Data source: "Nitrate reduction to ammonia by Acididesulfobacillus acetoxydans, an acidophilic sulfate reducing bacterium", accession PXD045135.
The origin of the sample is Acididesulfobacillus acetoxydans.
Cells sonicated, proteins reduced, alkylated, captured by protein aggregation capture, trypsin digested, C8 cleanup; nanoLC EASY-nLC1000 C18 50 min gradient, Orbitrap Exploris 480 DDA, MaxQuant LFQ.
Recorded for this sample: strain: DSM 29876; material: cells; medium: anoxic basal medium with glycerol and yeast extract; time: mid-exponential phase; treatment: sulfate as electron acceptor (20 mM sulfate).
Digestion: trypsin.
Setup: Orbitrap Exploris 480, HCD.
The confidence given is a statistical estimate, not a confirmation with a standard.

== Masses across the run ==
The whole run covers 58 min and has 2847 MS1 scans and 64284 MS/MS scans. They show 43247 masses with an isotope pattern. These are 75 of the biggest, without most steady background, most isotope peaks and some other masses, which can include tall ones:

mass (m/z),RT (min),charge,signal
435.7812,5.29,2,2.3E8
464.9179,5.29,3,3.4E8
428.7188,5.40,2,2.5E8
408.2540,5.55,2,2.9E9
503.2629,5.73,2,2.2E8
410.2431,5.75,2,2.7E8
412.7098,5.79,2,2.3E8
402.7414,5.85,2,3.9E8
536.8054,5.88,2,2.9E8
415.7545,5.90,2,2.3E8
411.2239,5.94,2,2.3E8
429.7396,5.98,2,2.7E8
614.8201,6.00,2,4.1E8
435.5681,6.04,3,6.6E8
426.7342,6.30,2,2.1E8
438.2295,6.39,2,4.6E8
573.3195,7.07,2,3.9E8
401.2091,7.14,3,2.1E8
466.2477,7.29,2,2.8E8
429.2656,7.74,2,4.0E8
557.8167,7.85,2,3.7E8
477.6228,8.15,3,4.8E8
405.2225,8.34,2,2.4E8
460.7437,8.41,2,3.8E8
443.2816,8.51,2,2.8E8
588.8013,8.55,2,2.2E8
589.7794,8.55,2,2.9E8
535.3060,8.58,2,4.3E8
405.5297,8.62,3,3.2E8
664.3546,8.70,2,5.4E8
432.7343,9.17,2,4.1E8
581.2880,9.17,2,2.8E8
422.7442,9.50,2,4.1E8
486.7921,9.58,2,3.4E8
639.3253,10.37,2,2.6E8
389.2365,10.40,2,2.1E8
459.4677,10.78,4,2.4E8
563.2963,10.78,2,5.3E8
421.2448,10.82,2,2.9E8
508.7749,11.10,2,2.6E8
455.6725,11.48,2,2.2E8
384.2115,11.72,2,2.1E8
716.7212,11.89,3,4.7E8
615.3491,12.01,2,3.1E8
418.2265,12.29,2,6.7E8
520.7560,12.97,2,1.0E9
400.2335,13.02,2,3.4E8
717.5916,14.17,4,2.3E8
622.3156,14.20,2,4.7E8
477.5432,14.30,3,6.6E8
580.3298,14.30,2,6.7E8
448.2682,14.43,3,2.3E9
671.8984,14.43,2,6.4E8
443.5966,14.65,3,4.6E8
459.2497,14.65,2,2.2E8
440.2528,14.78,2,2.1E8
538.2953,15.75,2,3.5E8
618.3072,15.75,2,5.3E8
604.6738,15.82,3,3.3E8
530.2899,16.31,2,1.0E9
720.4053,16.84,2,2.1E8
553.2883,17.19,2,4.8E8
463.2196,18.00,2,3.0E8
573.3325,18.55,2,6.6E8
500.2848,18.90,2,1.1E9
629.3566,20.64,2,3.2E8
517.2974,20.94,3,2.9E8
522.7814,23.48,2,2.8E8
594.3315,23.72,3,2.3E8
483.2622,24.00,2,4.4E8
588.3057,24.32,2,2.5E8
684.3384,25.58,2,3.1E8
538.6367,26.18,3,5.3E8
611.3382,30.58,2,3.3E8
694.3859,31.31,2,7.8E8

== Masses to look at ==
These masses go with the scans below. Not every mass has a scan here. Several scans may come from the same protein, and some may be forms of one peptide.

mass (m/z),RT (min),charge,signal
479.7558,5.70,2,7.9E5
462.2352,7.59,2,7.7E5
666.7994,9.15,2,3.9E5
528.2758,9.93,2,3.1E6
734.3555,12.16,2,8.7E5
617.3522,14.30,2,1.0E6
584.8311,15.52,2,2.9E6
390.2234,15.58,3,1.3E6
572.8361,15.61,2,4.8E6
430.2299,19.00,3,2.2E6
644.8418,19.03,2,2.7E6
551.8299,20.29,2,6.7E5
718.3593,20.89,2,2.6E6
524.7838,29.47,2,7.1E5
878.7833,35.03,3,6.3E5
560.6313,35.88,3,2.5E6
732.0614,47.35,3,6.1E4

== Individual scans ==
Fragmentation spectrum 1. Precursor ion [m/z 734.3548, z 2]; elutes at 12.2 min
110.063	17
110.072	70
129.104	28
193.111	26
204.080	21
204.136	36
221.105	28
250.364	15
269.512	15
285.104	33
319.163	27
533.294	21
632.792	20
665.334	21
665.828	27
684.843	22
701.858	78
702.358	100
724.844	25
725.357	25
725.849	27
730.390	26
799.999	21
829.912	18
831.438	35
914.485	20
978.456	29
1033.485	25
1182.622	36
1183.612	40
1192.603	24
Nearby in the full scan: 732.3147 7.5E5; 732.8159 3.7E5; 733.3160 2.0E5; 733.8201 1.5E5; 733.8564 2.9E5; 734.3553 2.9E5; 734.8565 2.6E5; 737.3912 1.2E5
Best match: M[Oxidation]QTLM[Oxidation]TGNEAIAR
How sure: 90%
Source protein: Indolepyruvate oxidoreductase subunit IorA (DEACI_1777, A0A8S0WN83)
Peak annotations:
110.063	17	?
110.072	70	?
129.104	28	?
193.111	26	?
204.080	21	?
204.136	36	?
221.105	28	?
250.364	15	?
269.512	15	?
285.104	33	?
319.163	27	?
533.294	21	?
632.792	20	?
665.334	21	?
665.828	27	?
684.843	22	?
701.858	78	?
702.358	100	?
724.844	25	?
725.357	25	precursor-H2O++
725.849	27	precursor-NH3++
730.390	26	y7
799.999	21	?
829.912	18	?
831.438	35	y8
914.485	20	?
978.456	29	y9
1033.485	25	?
1182.622	36	?
1183.612	40	?
1192.603	24	y11

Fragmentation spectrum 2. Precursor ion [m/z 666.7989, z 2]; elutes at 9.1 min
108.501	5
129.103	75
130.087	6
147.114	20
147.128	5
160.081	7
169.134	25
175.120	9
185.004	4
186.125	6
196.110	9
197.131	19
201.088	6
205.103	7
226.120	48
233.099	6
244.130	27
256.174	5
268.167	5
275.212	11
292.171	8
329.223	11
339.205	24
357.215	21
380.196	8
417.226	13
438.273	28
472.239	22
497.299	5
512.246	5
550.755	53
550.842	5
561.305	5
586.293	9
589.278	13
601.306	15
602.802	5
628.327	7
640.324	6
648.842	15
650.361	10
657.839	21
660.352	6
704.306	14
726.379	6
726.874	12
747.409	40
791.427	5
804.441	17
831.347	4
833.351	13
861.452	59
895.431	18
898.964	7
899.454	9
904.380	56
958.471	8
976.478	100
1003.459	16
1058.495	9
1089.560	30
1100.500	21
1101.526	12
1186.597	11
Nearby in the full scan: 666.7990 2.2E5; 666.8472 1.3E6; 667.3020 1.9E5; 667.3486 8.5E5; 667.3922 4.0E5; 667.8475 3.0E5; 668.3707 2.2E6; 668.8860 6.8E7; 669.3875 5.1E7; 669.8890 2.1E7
Best match: MTPVAEDGDGAGGR
How sure: 99%
Source protein: FtsK gamma domain protein (DEACI_2087, A0A8S0X574)
Peak annotations:
108.501	5	?
129.103	75	?
130.087	6	?
147.114	20	?
147.128	5	?
160.081	7	?
169.134	25	?
175.120	9	y1
185.004	4	?
186.125	6	?
196.110	9	?
197.131	19	?
201.088	6	?
205.103	7	a2
226.120	48	?
233.099	6	b2
244.130	27	?
256.174	5	?
268.167	5	internal PVA
275.212	11	?
292.171	8	?
329.223	11	?
339.205	24	?
357.215	21	?
380.196	8	?
417.226	13	y5
438.273	28	?
472.239	22	?
497.299	5	?
512.246	5	internal PVAED
550.755	53	y12++
550.842	5	?
561.305	5	?
586.293	9	?
589.278	13	y7
601.306	15	?
602.802	5	?
628.327	7	?
640.324	6	?
648.842	15	?
650.361	10	?
657.839	21	?
660.352	6	?
704.306	14	y8
726.379	6	?
726.874	12	?
747.409	40	?
791.427	5	?
804.441	17	?
831.347	4	?
833.351	13	y9
861.452	59	?
895.431	18	?
898.964	7	?
899.454	9	?
904.380	56	y10
958.471	8	?
976.478	100	?
1003.459	16	y11
1058.495	9	?
1089.560	30	?
1100.500	21	?
1101.526	12	?
1186.597	11	?

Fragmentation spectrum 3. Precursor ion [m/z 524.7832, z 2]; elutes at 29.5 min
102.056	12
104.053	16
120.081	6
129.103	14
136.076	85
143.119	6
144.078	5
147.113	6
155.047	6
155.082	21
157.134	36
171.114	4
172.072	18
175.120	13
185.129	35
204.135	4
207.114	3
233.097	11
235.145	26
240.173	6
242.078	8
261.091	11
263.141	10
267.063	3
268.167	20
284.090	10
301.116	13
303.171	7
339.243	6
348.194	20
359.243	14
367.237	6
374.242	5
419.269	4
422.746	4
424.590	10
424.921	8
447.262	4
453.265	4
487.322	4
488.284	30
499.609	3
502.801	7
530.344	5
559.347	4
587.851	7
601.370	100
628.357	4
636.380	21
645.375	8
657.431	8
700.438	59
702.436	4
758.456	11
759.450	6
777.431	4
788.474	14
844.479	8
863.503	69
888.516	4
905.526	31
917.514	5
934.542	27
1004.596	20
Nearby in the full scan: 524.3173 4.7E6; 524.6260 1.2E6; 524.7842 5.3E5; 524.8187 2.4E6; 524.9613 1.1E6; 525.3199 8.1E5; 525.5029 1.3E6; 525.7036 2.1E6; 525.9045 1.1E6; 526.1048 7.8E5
Best match: MEMGLIGLGK
How sure: 90%
Source protein: 6-phosphogluconate dehydrogenase, decarboxylating (DEACI_3355, A0A8S0XCN4)
Peak annotations:
102.056	12	Imm-E
104.053	16	Imm-M
120.081	6	?
129.103	14	y1-H2O
136.076	85	?
143.119	6	?
144.078	5	?
147.113	6	y1
155.047	6	?
155.082	21	?
157.134	36	?
171.114	4	?
172.072	18	?
175.120	13	?
185.129	35	?
204.135	4	y2
207.114	3	?
233.097	11	a2
235.145	26	?
240.173	6	?
242.078	8	?
261.091	11	b2
263.141	10	?
267.063	3	?
268.167	20	?
284.090	10	?
301.116	13	?
303.171	7	?
339.243	6	?
348.194	20	?
359.243	14	?
367.237	6	?
374.242	5	y4
419.269	4	?
422.746	4	?
424.590	10	?
424.921	8	?
447.262	4	?
453.265	4	?
487.322	4	y5
488.284	30	?
499.609	3	?
502.801	7	?
530.344	5	?
559.347	4	?
587.851	7	?
601.370	100	?
628.357	4	?
636.380	21	?
645.375	8	?
657.431	8	y7
700.438	59	?
702.436	4	?
758.456	11	?
759.450	6	?
777.431	4	?
788.474	14	y8
844.479	8	?
863.503	69	?
888.516	4	?
905.526	31	?
917.514	5	y9
934.542	27	?
1004.596	20	?
Probable second peptide in the scan: LAYVLEAIR/2 at m/z 524.32, with 175.120 [y1], 185.129 [b2], 348.194 [b3], 359.243 [y3], 447.262 [b4], 488.284 [y4], 601.370 [y5], 700.438 [y6], 863.503 [y7], 934.542 [y8]

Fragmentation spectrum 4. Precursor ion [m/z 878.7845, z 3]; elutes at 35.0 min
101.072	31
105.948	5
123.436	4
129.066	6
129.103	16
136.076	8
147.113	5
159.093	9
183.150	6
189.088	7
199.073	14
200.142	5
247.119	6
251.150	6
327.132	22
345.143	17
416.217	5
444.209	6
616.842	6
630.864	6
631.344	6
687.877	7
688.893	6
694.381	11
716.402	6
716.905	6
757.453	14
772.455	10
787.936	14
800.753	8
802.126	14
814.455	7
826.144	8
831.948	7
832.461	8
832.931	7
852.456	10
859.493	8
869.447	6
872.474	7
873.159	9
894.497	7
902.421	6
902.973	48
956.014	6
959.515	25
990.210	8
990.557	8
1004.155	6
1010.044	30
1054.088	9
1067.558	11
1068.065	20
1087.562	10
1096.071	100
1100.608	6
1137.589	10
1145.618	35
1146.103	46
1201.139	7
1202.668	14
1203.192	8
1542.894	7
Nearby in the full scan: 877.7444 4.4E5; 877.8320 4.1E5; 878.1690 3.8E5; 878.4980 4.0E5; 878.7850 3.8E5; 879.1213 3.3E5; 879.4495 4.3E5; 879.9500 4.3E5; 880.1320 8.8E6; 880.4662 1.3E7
Best match: DTQVGDTITEAENPALFALPGYRR
How sure: 90%
Source protein: Elongation factor 4 (lepA, A0A8S0XA00)
Peak annotations:
101.072	31	Imm-Q
105.948	5	?
123.436	4	?
129.066	6	?
129.103	16	?
136.076	8	Imm-Y
147.113	5	?
159.093	9	?
183.150	6	?
189.088	7	a2
199.073	14	b2-H2O
200.142	5	?
247.119	6	?
251.150	6	?
327.132	22	b3-H2O
345.143	17	b3
416.217	5	a4
444.209	6	b4
616.842	6	?
630.864	6	y11++
631.344	6	y5-NH3
687.877	7	y12++
688.893	6	?
694.381	11	?
716.402	6	?
716.905	6	?
757.453	14	?
772.455	10	?
787.936	14	y14++
800.753	8	?
802.126	14	?
814.455	7	?
826.144	8	?
831.948	7	?
832.461	8	?
832.931	7	?
852.456	10	y15++
859.493	8	?
869.447	6	?
872.474	7	?
873.159	9	?
894.497	7	?
902.421	6	?
902.973	48	y16++
956.014	6	?
959.515	25	y17++
990.210	8	?
990.557	8	?
1004.155	6	?
1010.044	30	y18++
1054.088	9	?
1067.558	11	y19++
1068.065	20	y19++ 13C
1087.562	10	y20-NH3++
1096.071	100	y20++
1100.608	6	?
1137.589	10	?
1145.618	35	y21++
1146.103	46	?
1201.139	7	y22-NH3++
1202.668	14	?
1203.192	8	?
1542.894	7	?

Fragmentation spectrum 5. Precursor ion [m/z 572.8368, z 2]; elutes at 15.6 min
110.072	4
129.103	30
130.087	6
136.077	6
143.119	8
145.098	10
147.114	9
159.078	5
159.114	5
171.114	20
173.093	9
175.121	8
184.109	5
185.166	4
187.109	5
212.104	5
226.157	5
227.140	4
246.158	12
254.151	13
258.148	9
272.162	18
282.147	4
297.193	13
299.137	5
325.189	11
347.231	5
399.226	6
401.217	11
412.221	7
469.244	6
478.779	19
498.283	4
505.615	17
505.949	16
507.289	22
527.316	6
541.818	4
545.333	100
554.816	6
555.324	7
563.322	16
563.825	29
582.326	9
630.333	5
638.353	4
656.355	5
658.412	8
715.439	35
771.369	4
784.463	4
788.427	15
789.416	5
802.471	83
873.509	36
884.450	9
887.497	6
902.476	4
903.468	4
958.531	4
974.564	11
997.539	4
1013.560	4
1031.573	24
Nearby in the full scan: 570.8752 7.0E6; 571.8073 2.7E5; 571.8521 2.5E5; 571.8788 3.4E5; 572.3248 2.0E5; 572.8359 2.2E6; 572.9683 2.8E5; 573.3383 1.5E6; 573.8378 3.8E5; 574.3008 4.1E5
Best match: LGTASGIPTTVK
How sure: 99%
Source protein: FtsK gamma domain protein (DEACI_2087, A0A8S0X574)
Peak annotations:
110.072	4	?
129.103	30	y1-H2O
130.087	6	y1-NH3
136.077	6	?
143.119	8	a2
145.098	10	internal TA-CO
147.114	9	y1
159.078	5	internal GT
159.114	5	?
171.114	20	b2
173.093	9	internal TA
175.121	8	?
184.109	5	?
185.166	4	?
187.109	5	?
212.104	5	?
226.157	5	?
227.140	4	?
246.158	12	?
254.151	13	b3-H2O
258.148	9	internal SGI
272.162	18	b3
282.147	4	?
297.193	13	?
299.137	5	?
325.189	11	b4-H2O
347.231	5	y3
399.226	6	internal PTTV
401.217	11	?
412.221	7	b5-H2O
469.244	6	b6-H2O
478.779	19	y10-H2O++
498.283	4	?
505.615	17	?
505.949	16	?
507.289	22	y11-H2O++
527.316	6	?
541.818	4	?
545.333	100	y5
554.816	6	?
555.324	7	?
563.322	16	?
563.825	29	precursor-H2O++
582.326	9	b7-H2O
630.333	5	?
638.353	4	?
656.355	5	?
658.412	8	y6
715.439	35	y7
771.369	4	?
784.463	4	y8-H2O
788.427	15	?
789.416	5	?
802.471	83	y8
873.509	36	y9
884.450	9	?
887.497	6	?
902.476	4	?
903.468	4	?
958.531	4	?
974.564	11	y10
997.539	4	?
1013.560	4	y11-H2O
1031.573	24	y11

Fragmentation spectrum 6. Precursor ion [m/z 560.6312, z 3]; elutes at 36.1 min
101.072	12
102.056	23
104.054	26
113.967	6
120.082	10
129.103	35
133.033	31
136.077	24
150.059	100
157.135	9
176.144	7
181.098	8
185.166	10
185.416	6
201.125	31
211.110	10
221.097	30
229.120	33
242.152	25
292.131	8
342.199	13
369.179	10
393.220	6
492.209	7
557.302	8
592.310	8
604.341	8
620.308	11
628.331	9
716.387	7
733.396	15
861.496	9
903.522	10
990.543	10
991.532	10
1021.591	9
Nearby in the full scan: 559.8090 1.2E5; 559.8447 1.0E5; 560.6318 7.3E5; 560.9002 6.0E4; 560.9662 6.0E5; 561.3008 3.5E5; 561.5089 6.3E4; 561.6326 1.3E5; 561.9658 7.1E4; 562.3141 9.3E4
Best match: EVIQSAVLKAYQEAM
How sure: 90%
Source protein: Putative septation protein SpoVG (spoVG, A0A8S0X393)
Peak annotations:
101.072	12	Imm-Q
102.056	23	a1
104.054	26	Imm-M
113.967	6	?
120.082	10	?
129.103	35	?
133.033	31	?
136.077	24	Imm-Y
150.059	100	y1
157.135	9	?
176.144	7	?
181.098	8	?
185.166	10	?
185.416	6	?
201.125	31	a2
211.110	10	b2-H2O
221.097	30	y2
229.120	33	b2
242.152	25	internal IQ
292.131	8	internal YQ
342.199	13	b3
369.179	10	?
393.220	6	?
492.209	7	internal AYQE
557.302	8	b5
592.310	8	?
604.341	8	?
620.308	11	?
628.331	9	b6
716.387	7	?
733.396	15	?
861.496	9	?
903.522	10	?
990.543	10	?
991.532	10	?
1021.591	9	b10-H2O

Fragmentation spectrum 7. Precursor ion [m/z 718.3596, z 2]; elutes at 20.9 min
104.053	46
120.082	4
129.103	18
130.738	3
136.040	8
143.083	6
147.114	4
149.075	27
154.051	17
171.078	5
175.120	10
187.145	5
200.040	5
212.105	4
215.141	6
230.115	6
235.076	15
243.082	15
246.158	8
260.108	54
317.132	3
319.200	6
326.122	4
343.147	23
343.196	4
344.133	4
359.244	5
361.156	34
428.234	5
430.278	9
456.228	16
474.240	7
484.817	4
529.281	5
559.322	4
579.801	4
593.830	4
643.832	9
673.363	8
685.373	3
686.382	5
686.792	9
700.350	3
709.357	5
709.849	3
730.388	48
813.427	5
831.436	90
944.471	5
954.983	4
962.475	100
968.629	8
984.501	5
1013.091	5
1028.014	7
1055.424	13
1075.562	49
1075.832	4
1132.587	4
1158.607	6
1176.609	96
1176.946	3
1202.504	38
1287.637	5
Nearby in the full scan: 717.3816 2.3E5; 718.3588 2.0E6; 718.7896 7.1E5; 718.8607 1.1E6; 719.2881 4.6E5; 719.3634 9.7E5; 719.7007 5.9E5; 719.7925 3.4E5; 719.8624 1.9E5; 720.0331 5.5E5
Best match: MQTLMTGNEAIAR
How sure: 99%
Source protein: Indolepyruvate oxidoreductase subunit IorA (DEACI_1777, A0A8S0WN83)
Peak annotations:
104.053	46	Imm-M
120.082	4	?
129.103	18	?
130.738	3	?
136.040	8	?
143.083	6	?
147.114	4	?
149.075	27	?
154.051	17	?
171.078	5	?
175.120	10	y1
187.145	5	internal TL-CO
200.040	5	?
212.105	4	internal QT-H2O
215.141	6	internal TL
230.115	6	internal QT
235.076	15	?
243.082	15	b2-NH3
246.158	8	y2
260.108	54	b2
317.132	3	?
319.200	6	?
326.122	4	?
343.147	23	b3-H2O
343.196	4	?
344.133	4	?
359.244	5	y3
361.156	34	b3
428.234	5	?
430.278	9	y4
456.228	16	b4-H2O
474.240	7	b4
484.817	4	?
529.281	5	y10-H2O++
559.322	4	y5
579.801	4	y11-H2O++
593.830	4	?
643.832	9	y12-H2O++
673.363	8	y6
685.373	3	?
686.382	5	?
686.792	9	?
700.350	3	?
709.357	5	precursor-H2O++
709.849	3	precursor-NH3++
730.388	48	y7
813.427	5	y8-H2O
831.436	90	y8
944.471	5	y9-H2O
954.983	4	?
962.475	100	y9
968.629	8	?
984.501	5	?
1013.091	5	?
1028.014	7	?
1055.424	13	?
1075.562	49	y10
1075.832	4	?
1132.587	4	?
1158.607	6	y11-H2O
1176.609	96	y11
1176.946	3	?
1202.504	38	?
1287.637	5	y12-NH3

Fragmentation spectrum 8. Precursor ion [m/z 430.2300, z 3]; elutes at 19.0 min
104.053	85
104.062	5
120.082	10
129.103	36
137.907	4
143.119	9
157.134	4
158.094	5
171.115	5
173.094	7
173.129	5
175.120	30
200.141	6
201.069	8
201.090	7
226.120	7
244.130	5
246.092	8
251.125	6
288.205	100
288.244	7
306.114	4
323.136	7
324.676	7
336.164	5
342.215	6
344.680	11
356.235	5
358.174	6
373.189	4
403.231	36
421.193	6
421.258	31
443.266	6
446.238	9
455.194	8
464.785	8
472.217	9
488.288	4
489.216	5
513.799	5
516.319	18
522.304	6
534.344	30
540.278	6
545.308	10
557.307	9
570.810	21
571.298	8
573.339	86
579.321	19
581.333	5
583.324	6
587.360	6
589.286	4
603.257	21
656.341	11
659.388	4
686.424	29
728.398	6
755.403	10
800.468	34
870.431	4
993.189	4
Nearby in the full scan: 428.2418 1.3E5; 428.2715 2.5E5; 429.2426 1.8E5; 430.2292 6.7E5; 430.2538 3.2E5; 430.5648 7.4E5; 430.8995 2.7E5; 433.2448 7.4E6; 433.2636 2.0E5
Best match: MNDKNIGLDLR
How sure: 99%
Source protein: DegT/DnrJ/EryC1/StrS aminotransferase family (DEACI_2050, A0A8S0W5I8)
Peak annotations:
104.053	85	Imm-M
104.062	5	?
120.082	10	?
129.103	36	?
137.907	4	?
143.119	9	internal IG-CO
157.134	4	?
158.094	5	y1-NH3
171.115	5	internal IG
173.094	7	?
173.129	5	?
175.120	30	y1
200.141	6	?
201.069	8	?
201.090	7	?
226.120	7	?
244.130	5	internal DK
246.092	8	b2
251.125	6	?
288.205	100	y2
288.244	7	?
306.114	4	?
323.136	7	?
324.676	7	?
336.164	5	?
342.215	6	?
344.680	11	?
356.235	5	?
358.174	6	internal NDK
373.189	4	?
403.231	36	y3
421.193	6	?
421.258	31	?
443.266	6	?
446.238	9	?
455.194	8	?
464.785	8	y8++
472.217	9	internal NDKN
488.288	4	?
489.216	5	b4
513.799	5	?
516.319	18	y4
522.304	6	y9++
534.344	30	?
540.278	6	?
545.308	10	?
557.307	9	?
570.810	21	y10-NH3++
571.298	8	?
573.339	86	y5
579.321	19	y10++
581.333	5	?
583.324	6	?
587.360	6	?
589.286	4	?
603.257	21	b5
656.341	11	?
659.388	4	?
686.424	29	y6
728.398	6	?
755.403	10	?
800.468	34	y7
870.431	4	?
993.189	4	?

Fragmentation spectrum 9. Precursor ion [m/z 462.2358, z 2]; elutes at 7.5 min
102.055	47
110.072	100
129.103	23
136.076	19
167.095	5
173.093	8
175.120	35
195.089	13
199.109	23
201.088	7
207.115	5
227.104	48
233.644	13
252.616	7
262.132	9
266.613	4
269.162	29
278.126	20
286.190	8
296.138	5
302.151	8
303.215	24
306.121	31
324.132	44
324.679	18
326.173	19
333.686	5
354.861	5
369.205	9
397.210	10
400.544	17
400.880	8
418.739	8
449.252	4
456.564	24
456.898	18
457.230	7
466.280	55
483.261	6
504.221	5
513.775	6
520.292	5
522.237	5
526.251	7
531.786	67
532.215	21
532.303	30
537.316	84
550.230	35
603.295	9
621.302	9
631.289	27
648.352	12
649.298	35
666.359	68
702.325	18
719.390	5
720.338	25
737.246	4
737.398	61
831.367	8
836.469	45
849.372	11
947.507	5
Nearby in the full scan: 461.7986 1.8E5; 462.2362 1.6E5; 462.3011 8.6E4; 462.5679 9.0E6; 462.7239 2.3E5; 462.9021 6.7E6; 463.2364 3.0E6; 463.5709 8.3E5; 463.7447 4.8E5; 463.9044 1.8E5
Best match: no peptide assigned
Several fragments fit a peptide of similar m/z: EGHPEVAEAYKR/3 at m/z 462.57, with 175.120 [y1], 303.215 [y2], 324.132 [b3], 466.280 [y3], 537.316 [y4], 649.298 [b6], 666.359 [y5], 737.398 [y6], 849.372 [b8]

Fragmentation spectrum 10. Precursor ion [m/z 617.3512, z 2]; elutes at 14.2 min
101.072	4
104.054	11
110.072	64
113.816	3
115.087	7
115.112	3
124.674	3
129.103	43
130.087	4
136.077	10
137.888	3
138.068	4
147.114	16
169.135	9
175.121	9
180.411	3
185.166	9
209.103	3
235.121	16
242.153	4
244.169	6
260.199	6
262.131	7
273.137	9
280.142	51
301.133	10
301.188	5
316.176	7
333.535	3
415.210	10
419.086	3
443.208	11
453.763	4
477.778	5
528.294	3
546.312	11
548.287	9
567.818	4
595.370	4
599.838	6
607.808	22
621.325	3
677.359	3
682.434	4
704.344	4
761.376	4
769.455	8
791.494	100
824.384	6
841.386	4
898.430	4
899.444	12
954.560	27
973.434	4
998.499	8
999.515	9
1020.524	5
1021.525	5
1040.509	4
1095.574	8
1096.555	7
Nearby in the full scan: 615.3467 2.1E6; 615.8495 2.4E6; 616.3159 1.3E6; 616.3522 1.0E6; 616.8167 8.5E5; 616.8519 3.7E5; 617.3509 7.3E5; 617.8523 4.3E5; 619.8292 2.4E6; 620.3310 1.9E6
Best match: AAHYPVHLAVR
How sure: 99%
Source protein: N-acetylglucosamine-6-phosphate deacetylase (DEACI_2009, A0A8S0W901)
Peak annotations:
101.072	4	?
104.054	11	?
110.072	64	Imm-H
113.816	3	?
115.087	7	a2
115.112	3	?
124.674	3	?
129.103	43	?
130.087	4	?
136.077	10	Imm-Y
137.888	3	?
138.068	4	?
147.114	16	?
169.135	9	?
175.121	9	y1
180.411	3	?
185.166	9	?
209.103	3	internal AH
235.121	16	?
242.153	4	?
244.169	6	?
260.199	6	?
262.131	7	b3-H2O
273.137	9	internal HY-CO
280.142	51	b3
301.133	10	internal HY
301.188	5	?
316.176	7	?
333.535	3	?
415.210	10	a4
419.086	3	?
443.208	11	b4
453.763	4	?
477.778	5	y8++
528.294	3	?
546.312	11	y9++
548.287	9	?
567.818	4	?
595.370	4	y5
599.838	6	?
607.808	22	?
621.325	3	b6-H2O
677.359	3	?
682.434	4	?
704.344	4	?
761.376	4	?
769.455	8	?
791.494	100	y7
824.384	6	?
841.386	4	?
898.430	4	?
899.444	12	?
954.560	27	y8
973.434	4	?
998.499	8	?
999.515	9	?
1020.524	5	?
1021.525	5	?
1040.509	4	?
1095.574	8	?
1096.555	7	?

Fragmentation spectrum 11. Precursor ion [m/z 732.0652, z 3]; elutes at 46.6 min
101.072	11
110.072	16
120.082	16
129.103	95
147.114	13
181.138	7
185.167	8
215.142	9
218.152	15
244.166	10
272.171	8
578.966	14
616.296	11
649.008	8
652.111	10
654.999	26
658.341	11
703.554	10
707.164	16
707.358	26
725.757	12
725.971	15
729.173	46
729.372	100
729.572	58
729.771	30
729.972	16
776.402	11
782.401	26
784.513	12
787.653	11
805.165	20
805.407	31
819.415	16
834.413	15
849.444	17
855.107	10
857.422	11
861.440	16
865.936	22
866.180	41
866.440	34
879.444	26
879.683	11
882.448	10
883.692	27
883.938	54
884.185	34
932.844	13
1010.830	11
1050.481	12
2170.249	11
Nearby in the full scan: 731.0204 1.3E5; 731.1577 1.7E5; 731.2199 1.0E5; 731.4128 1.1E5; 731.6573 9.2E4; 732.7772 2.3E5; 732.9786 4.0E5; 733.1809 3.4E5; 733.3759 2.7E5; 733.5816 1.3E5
Best match: no reliable match

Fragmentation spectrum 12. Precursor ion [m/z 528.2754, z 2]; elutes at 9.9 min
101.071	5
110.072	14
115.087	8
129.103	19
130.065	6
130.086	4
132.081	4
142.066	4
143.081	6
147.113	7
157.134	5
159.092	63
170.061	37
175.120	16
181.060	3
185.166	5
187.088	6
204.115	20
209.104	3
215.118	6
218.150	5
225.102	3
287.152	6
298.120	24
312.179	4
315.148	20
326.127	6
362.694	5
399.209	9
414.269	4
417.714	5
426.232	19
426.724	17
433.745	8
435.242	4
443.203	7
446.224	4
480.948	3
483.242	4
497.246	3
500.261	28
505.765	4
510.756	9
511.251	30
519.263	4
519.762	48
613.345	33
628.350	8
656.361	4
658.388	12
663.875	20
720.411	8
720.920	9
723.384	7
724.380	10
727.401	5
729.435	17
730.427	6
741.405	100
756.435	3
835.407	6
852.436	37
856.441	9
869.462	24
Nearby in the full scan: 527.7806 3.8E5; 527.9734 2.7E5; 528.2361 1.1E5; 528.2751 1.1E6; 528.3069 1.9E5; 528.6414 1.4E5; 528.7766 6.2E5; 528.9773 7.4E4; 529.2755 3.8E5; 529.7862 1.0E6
Best match: WQQLTSHR
How sure: 99%
Source protein: NAD dependent epimerase/dehydratase family (DEACI_1122, A0A8S0W7B4)
Peak annotations:
101.071	5	Imm-Q
110.072	14	Imm-H
115.087	8	?
129.103	19	?
130.065	6	?
130.086	4	?
132.081	4	?
142.066	4	?
143.081	6	?
147.113	7	?
157.134	5	?
159.092	63	Imm-W
170.061	37	?
175.120	16	y1
181.060	3	?
185.166	5	?
187.088	6	?
204.115	20	?
209.104	3	?
215.118	6	?
218.150	5	?
225.102	3	?
287.152	6	a2
298.120	24	b2-NH3
312.179	4	y2
315.148	20	b2
326.127	6	?
362.694	5	y6-NH3++
399.209	9	y3
414.269	4	?
417.714	5	?
426.232	19	y7-H2O++
426.724	17	y7-NH3++
433.745	8	?
435.242	4	?
443.203	7	b3
446.224	4	?
480.948	3	?
483.242	4	?
497.246	3	?
500.261	28	y4
505.765	4	?
510.756	9	?
511.251	30	?
519.263	4	?
519.762	48	precursor-NH3++
613.345	33	y5
628.350	8	?
656.361	4	?
658.388	12	?
663.875	20	?
720.411	8	?
720.920	9	?
723.384	7	?
724.380	10	y6-NH3
727.401	5	?
729.435	17	?
730.427	6	?
741.405	100	y6
756.435	3	?
835.407	6	?
852.436	37	y7-NH3
856.441	9	?
869.462	24	y7

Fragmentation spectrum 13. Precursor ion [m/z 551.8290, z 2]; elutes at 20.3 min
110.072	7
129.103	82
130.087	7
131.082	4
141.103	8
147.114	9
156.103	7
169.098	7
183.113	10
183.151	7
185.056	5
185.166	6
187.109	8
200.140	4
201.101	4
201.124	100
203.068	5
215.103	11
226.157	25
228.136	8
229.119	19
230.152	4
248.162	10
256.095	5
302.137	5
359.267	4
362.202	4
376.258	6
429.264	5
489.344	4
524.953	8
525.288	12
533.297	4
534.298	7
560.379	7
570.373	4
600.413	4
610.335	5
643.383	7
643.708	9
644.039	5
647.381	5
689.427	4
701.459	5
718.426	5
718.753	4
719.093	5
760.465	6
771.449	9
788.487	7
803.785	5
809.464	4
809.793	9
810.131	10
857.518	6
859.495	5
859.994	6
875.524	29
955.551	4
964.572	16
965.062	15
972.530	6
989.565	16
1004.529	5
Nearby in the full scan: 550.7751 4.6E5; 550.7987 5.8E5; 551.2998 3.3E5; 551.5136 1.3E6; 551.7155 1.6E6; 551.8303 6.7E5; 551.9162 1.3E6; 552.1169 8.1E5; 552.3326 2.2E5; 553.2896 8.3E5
Best match: INSSTLQVLK
How sure: 99%
Source protein: Toxin-antitoxin system protein (DEACI_1883, A0A8S0X503)
Peak annotations:
110.072	7	?
129.103	82	y1-H2O
130.087	7	y1-NH3
131.082	4	?
141.103	8	?
147.114	9	y1
156.103	7	?
169.098	7	?
183.113	10	?
183.151	7	?
185.056	5	?
185.166	6	?
187.109	8	?
200.140	4	a2
201.101	4	?
201.124	100	?
203.068	5	?
215.103	11	?
226.157	25	?
228.136	8	b2
229.119	19	?
230.152	4	?
248.162	10	?
256.095	5	?
302.137	5	?
359.267	4	y3
362.202	4	?
376.258	6	?
429.264	5	y8-H2O++
489.344	4	?
524.953	8	?
525.288	12	?
533.297	4	?
534.298	7	?
560.379	7	?
570.373	4	?
600.413	4	y5
610.335	5	?
643.383	7	?
643.708	9	?
644.039	5	?
647.381	5	?
689.427	4	?
701.459	5	y6
718.426	5	?
718.753	4	?
719.093	5	?
760.465	6	?
771.449	9	?
788.487	7	y7
803.785	5	?
809.464	4	?
809.793	9	?
810.131	10	?
857.518	6	y8-H2O
859.495	5	?
859.994	6	?
875.524	29	y8
955.551	4	?
964.572	16	?
965.062	15	?
972.530	6	y9-NH3
989.565	16	y9
1004.529	5	?

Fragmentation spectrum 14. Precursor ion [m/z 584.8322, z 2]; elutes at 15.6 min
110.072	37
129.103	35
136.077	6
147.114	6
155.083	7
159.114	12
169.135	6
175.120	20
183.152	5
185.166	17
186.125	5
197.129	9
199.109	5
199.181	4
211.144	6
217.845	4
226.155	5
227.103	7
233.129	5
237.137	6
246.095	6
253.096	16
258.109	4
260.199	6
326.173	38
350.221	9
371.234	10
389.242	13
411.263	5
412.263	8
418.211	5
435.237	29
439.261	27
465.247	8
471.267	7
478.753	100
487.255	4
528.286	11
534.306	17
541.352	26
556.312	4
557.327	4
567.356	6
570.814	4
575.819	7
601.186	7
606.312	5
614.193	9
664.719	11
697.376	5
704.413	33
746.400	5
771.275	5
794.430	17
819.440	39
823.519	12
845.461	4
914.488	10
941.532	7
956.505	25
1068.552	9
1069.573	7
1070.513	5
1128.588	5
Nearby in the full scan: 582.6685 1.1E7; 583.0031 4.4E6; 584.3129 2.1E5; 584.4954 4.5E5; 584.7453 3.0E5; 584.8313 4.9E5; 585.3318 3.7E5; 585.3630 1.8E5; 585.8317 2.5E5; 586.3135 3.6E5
Best match: IVHDYPGLVR
How sure: 99%
Source protein: N-acetylglucosamine-6-phosphate deacetylase (DEACI_2009, A0A8S0W901)
Peak annotations:
110.072	37	Imm-H
129.103	35	?
136.077	6	Imm-Y
147.114	6	?
155.083	7	internal PG
159.114	12	?
169.135	6	?
175.120	20	y1
183.152	5	?
185.166	17	a2
186.125	5	?
197.129	9	?
199.109	5	?
199.181	4	?
211.144	6	?
217.845	4	?
226.155	5	?
227.103	7	?
233.129	5	?
237.137	6	internal VH
246.095	6	?
253.096	16	internal HD
258.109	4	?
260.199	6	?
326.173	38	?
350.221	9	b3
371.234	10	?
389.242	13	?
411.263	5	?
412.263	8	?
418.211	5	?
435.237	29	?
439.261	27	?
465.247	8	b4
471.267	7	?
478.753	100	y8++
487.255	4	?
528.286	11	y9++
534.306	17	?
541.352	26	y5
556.312	4	?
557.327	4	?
567.356	6	?
570.814	4	?
575.819	7	precursor-H2O++
601.186	7	?
606.312	5	?
614.193	9	?
664.719	11	?
697.376	5	?
704.413	33	y6
746.400	5	?
771.275	5	?
794.430	17	?
819.440	39	y7
823.519	12	?
845.461	4	?
914.488	10	?
941.532	7	?
956.505	25	y8
1068.552	9	?
1069.573	7	?
1070.513	5	?
1128.588	5	?

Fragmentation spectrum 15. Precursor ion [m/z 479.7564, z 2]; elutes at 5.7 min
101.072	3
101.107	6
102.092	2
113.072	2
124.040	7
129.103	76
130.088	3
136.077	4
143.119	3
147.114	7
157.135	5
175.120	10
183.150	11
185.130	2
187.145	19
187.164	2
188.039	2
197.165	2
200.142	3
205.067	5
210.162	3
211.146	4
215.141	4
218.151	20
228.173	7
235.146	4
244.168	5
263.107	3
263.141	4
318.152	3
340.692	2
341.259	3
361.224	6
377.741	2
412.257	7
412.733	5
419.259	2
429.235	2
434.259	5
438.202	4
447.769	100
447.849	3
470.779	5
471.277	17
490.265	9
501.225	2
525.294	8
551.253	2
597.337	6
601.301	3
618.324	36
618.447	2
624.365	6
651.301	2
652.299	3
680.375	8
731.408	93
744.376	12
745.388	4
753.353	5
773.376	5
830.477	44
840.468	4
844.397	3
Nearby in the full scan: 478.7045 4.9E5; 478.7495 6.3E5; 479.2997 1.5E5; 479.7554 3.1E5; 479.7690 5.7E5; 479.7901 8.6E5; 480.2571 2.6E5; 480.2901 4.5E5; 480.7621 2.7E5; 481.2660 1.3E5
Best match: TLM[Oxidation]GQPAPK
How sure: 90%
Source protein: Indolepyruvate oxidoreductase subunit IorA (DEACI_1777, A0A8S0WN83)
Peak annotations:
101.072	3	Imm-Q
101.107	6	Imm-K
102.092	2	?
113.072	2	?
124.040	7	?
129.103	76	y1-H2O
130.088	3	y1-NH3
136.077	4	?
143.119	3	?
147.114	7	y1
157.135	5	?
175.120	10	?
183.150	11	?
185.130	2	?
187.145	19	a2
187.164	2	?
188.039	2	?
197.165	2	?
200.142	3	?
205.067	5	?
210.162	3	?
211.146	4	?
215.141	4	b2
218.151	20	?
228.173	7	?
235.146	4	?
244.168	5	y2
263.107	3	?
263.141	4	?
318.152	3	?
340.692	2	?
341.259	3	?
361.224	6	?
377.741	2	?
412.257	7	y4
412.733	5	?
419.259	2	?
429.235	2	y8++
434.259	5	?
438.202	4	?
447.769	100	?
447.849	3	?
470.779	5	?
471.277	17	?
490.265	9	?
501.225	2	?
525.294	8	?
551.253	2	?
597.337	6	y6
601.301	3	?
618.324	36	?
618.447	2	?
624.365	6	?
651.301	2	?
652.299	3	?
680.375	8	y7-CH4SO
731.408	93	?
744.376	12	y7
745.388	4	?
753.353	5	?
773.376	5	?
830.477	44	?
840.468	4	?
844.397	3	?
Probable second peptide in the scan: KVIQESVR/2 at m/z 479.79, with 175.120 [y1], 228.173 [b2], 341.259 [b3], 361.224 [y3], 490.265 [y4], 618.324 [y5], 731.408 [y6], 830.477 [y7]

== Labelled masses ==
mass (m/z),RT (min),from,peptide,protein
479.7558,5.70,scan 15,TLM[Oxidation]GQPAPK,Indolepyruvate oxidoreductase subunit IorA (A0A8S0WN83)
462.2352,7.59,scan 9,not assigned,-
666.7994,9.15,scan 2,MTPVAEDGDGAGGR,FtsK gamma domain protein (A0A8S0X574)
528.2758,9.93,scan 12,WQQLTSHR,NAD dependent epimerase/dehydratase family (A0A8S0W7B4)
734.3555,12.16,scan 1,M[Oxidation]QTLM[Oxidation]TGNEAIAR,Indolepyruvate oxidoreductase subunit IorA (A0A8S0WN83)
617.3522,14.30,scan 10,AAHYPVHLAVR,N-acetylglucosamine-6-phosphate deacetylase (A0A8S0W901)
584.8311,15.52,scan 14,IVHDYPGLVR,N-acetylglucosamine-6-phosphate deacetylase (A0A8S0W901)
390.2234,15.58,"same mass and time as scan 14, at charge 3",IVHDYPGLVR,N-acetylglucosamine-6-phosphate deacetylase (A0A8S0W901)
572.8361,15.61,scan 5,LGTASGIPTTVK,FtsK gamma domain protein (A0A8S0X574)
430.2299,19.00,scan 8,MNDKNIGLDLR,DegT/DnrJ/EryC1/StrS aminotransferase family (A0A8S0W5I8)
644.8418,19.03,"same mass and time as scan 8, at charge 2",MNDKNIGLDLR,DegT/DnrJ/EryC1/StrS aminotransferase family (A0A8S0W5I8)
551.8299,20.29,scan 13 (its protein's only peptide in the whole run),INSSTLQVLK,Toxin-antitoxin system protein (A0A8S0X503) (rests on one peptide)
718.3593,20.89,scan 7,MQTLMTGNEAIAR,Indolepyruvate oxidoreductase subunit IorA (A0A8S0WN83)
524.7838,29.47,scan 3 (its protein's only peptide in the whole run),MEMGLIGLGK,"6-phosphogluconate dehydrogenase, decarboxylating (A0A8S0XCN4) (rests on one peptide)"
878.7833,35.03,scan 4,DTQVGDTITEAENPALFALPGYRR,lepA
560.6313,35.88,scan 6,EVIQSAVLKAYQEAM,spoVG
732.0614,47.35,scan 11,not assigned,-

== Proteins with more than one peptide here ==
- Scans 1, 7 and 15: 2 peptides of Indolepyruvate oxidoreductase subunit IorA (DEACI_1777, A0A8S0WN83). These scans cover residues 1-13 and 452-460 of its 575 residues.
- Scans 2 and 5: 2 peptides of FtsK gamma domain protein (DEACI_2087, A0A8S0X574). These scans cover residues 324-335 and 356-369 of its 481 residues.
- Scans 10 and 14: 2 peptides of N-acetylglucosamine-6-phosphate deacetylase (DEACI_2009, A0A8S0W901). These scans cover residues 181-190 and 347-357 of its 405 residues.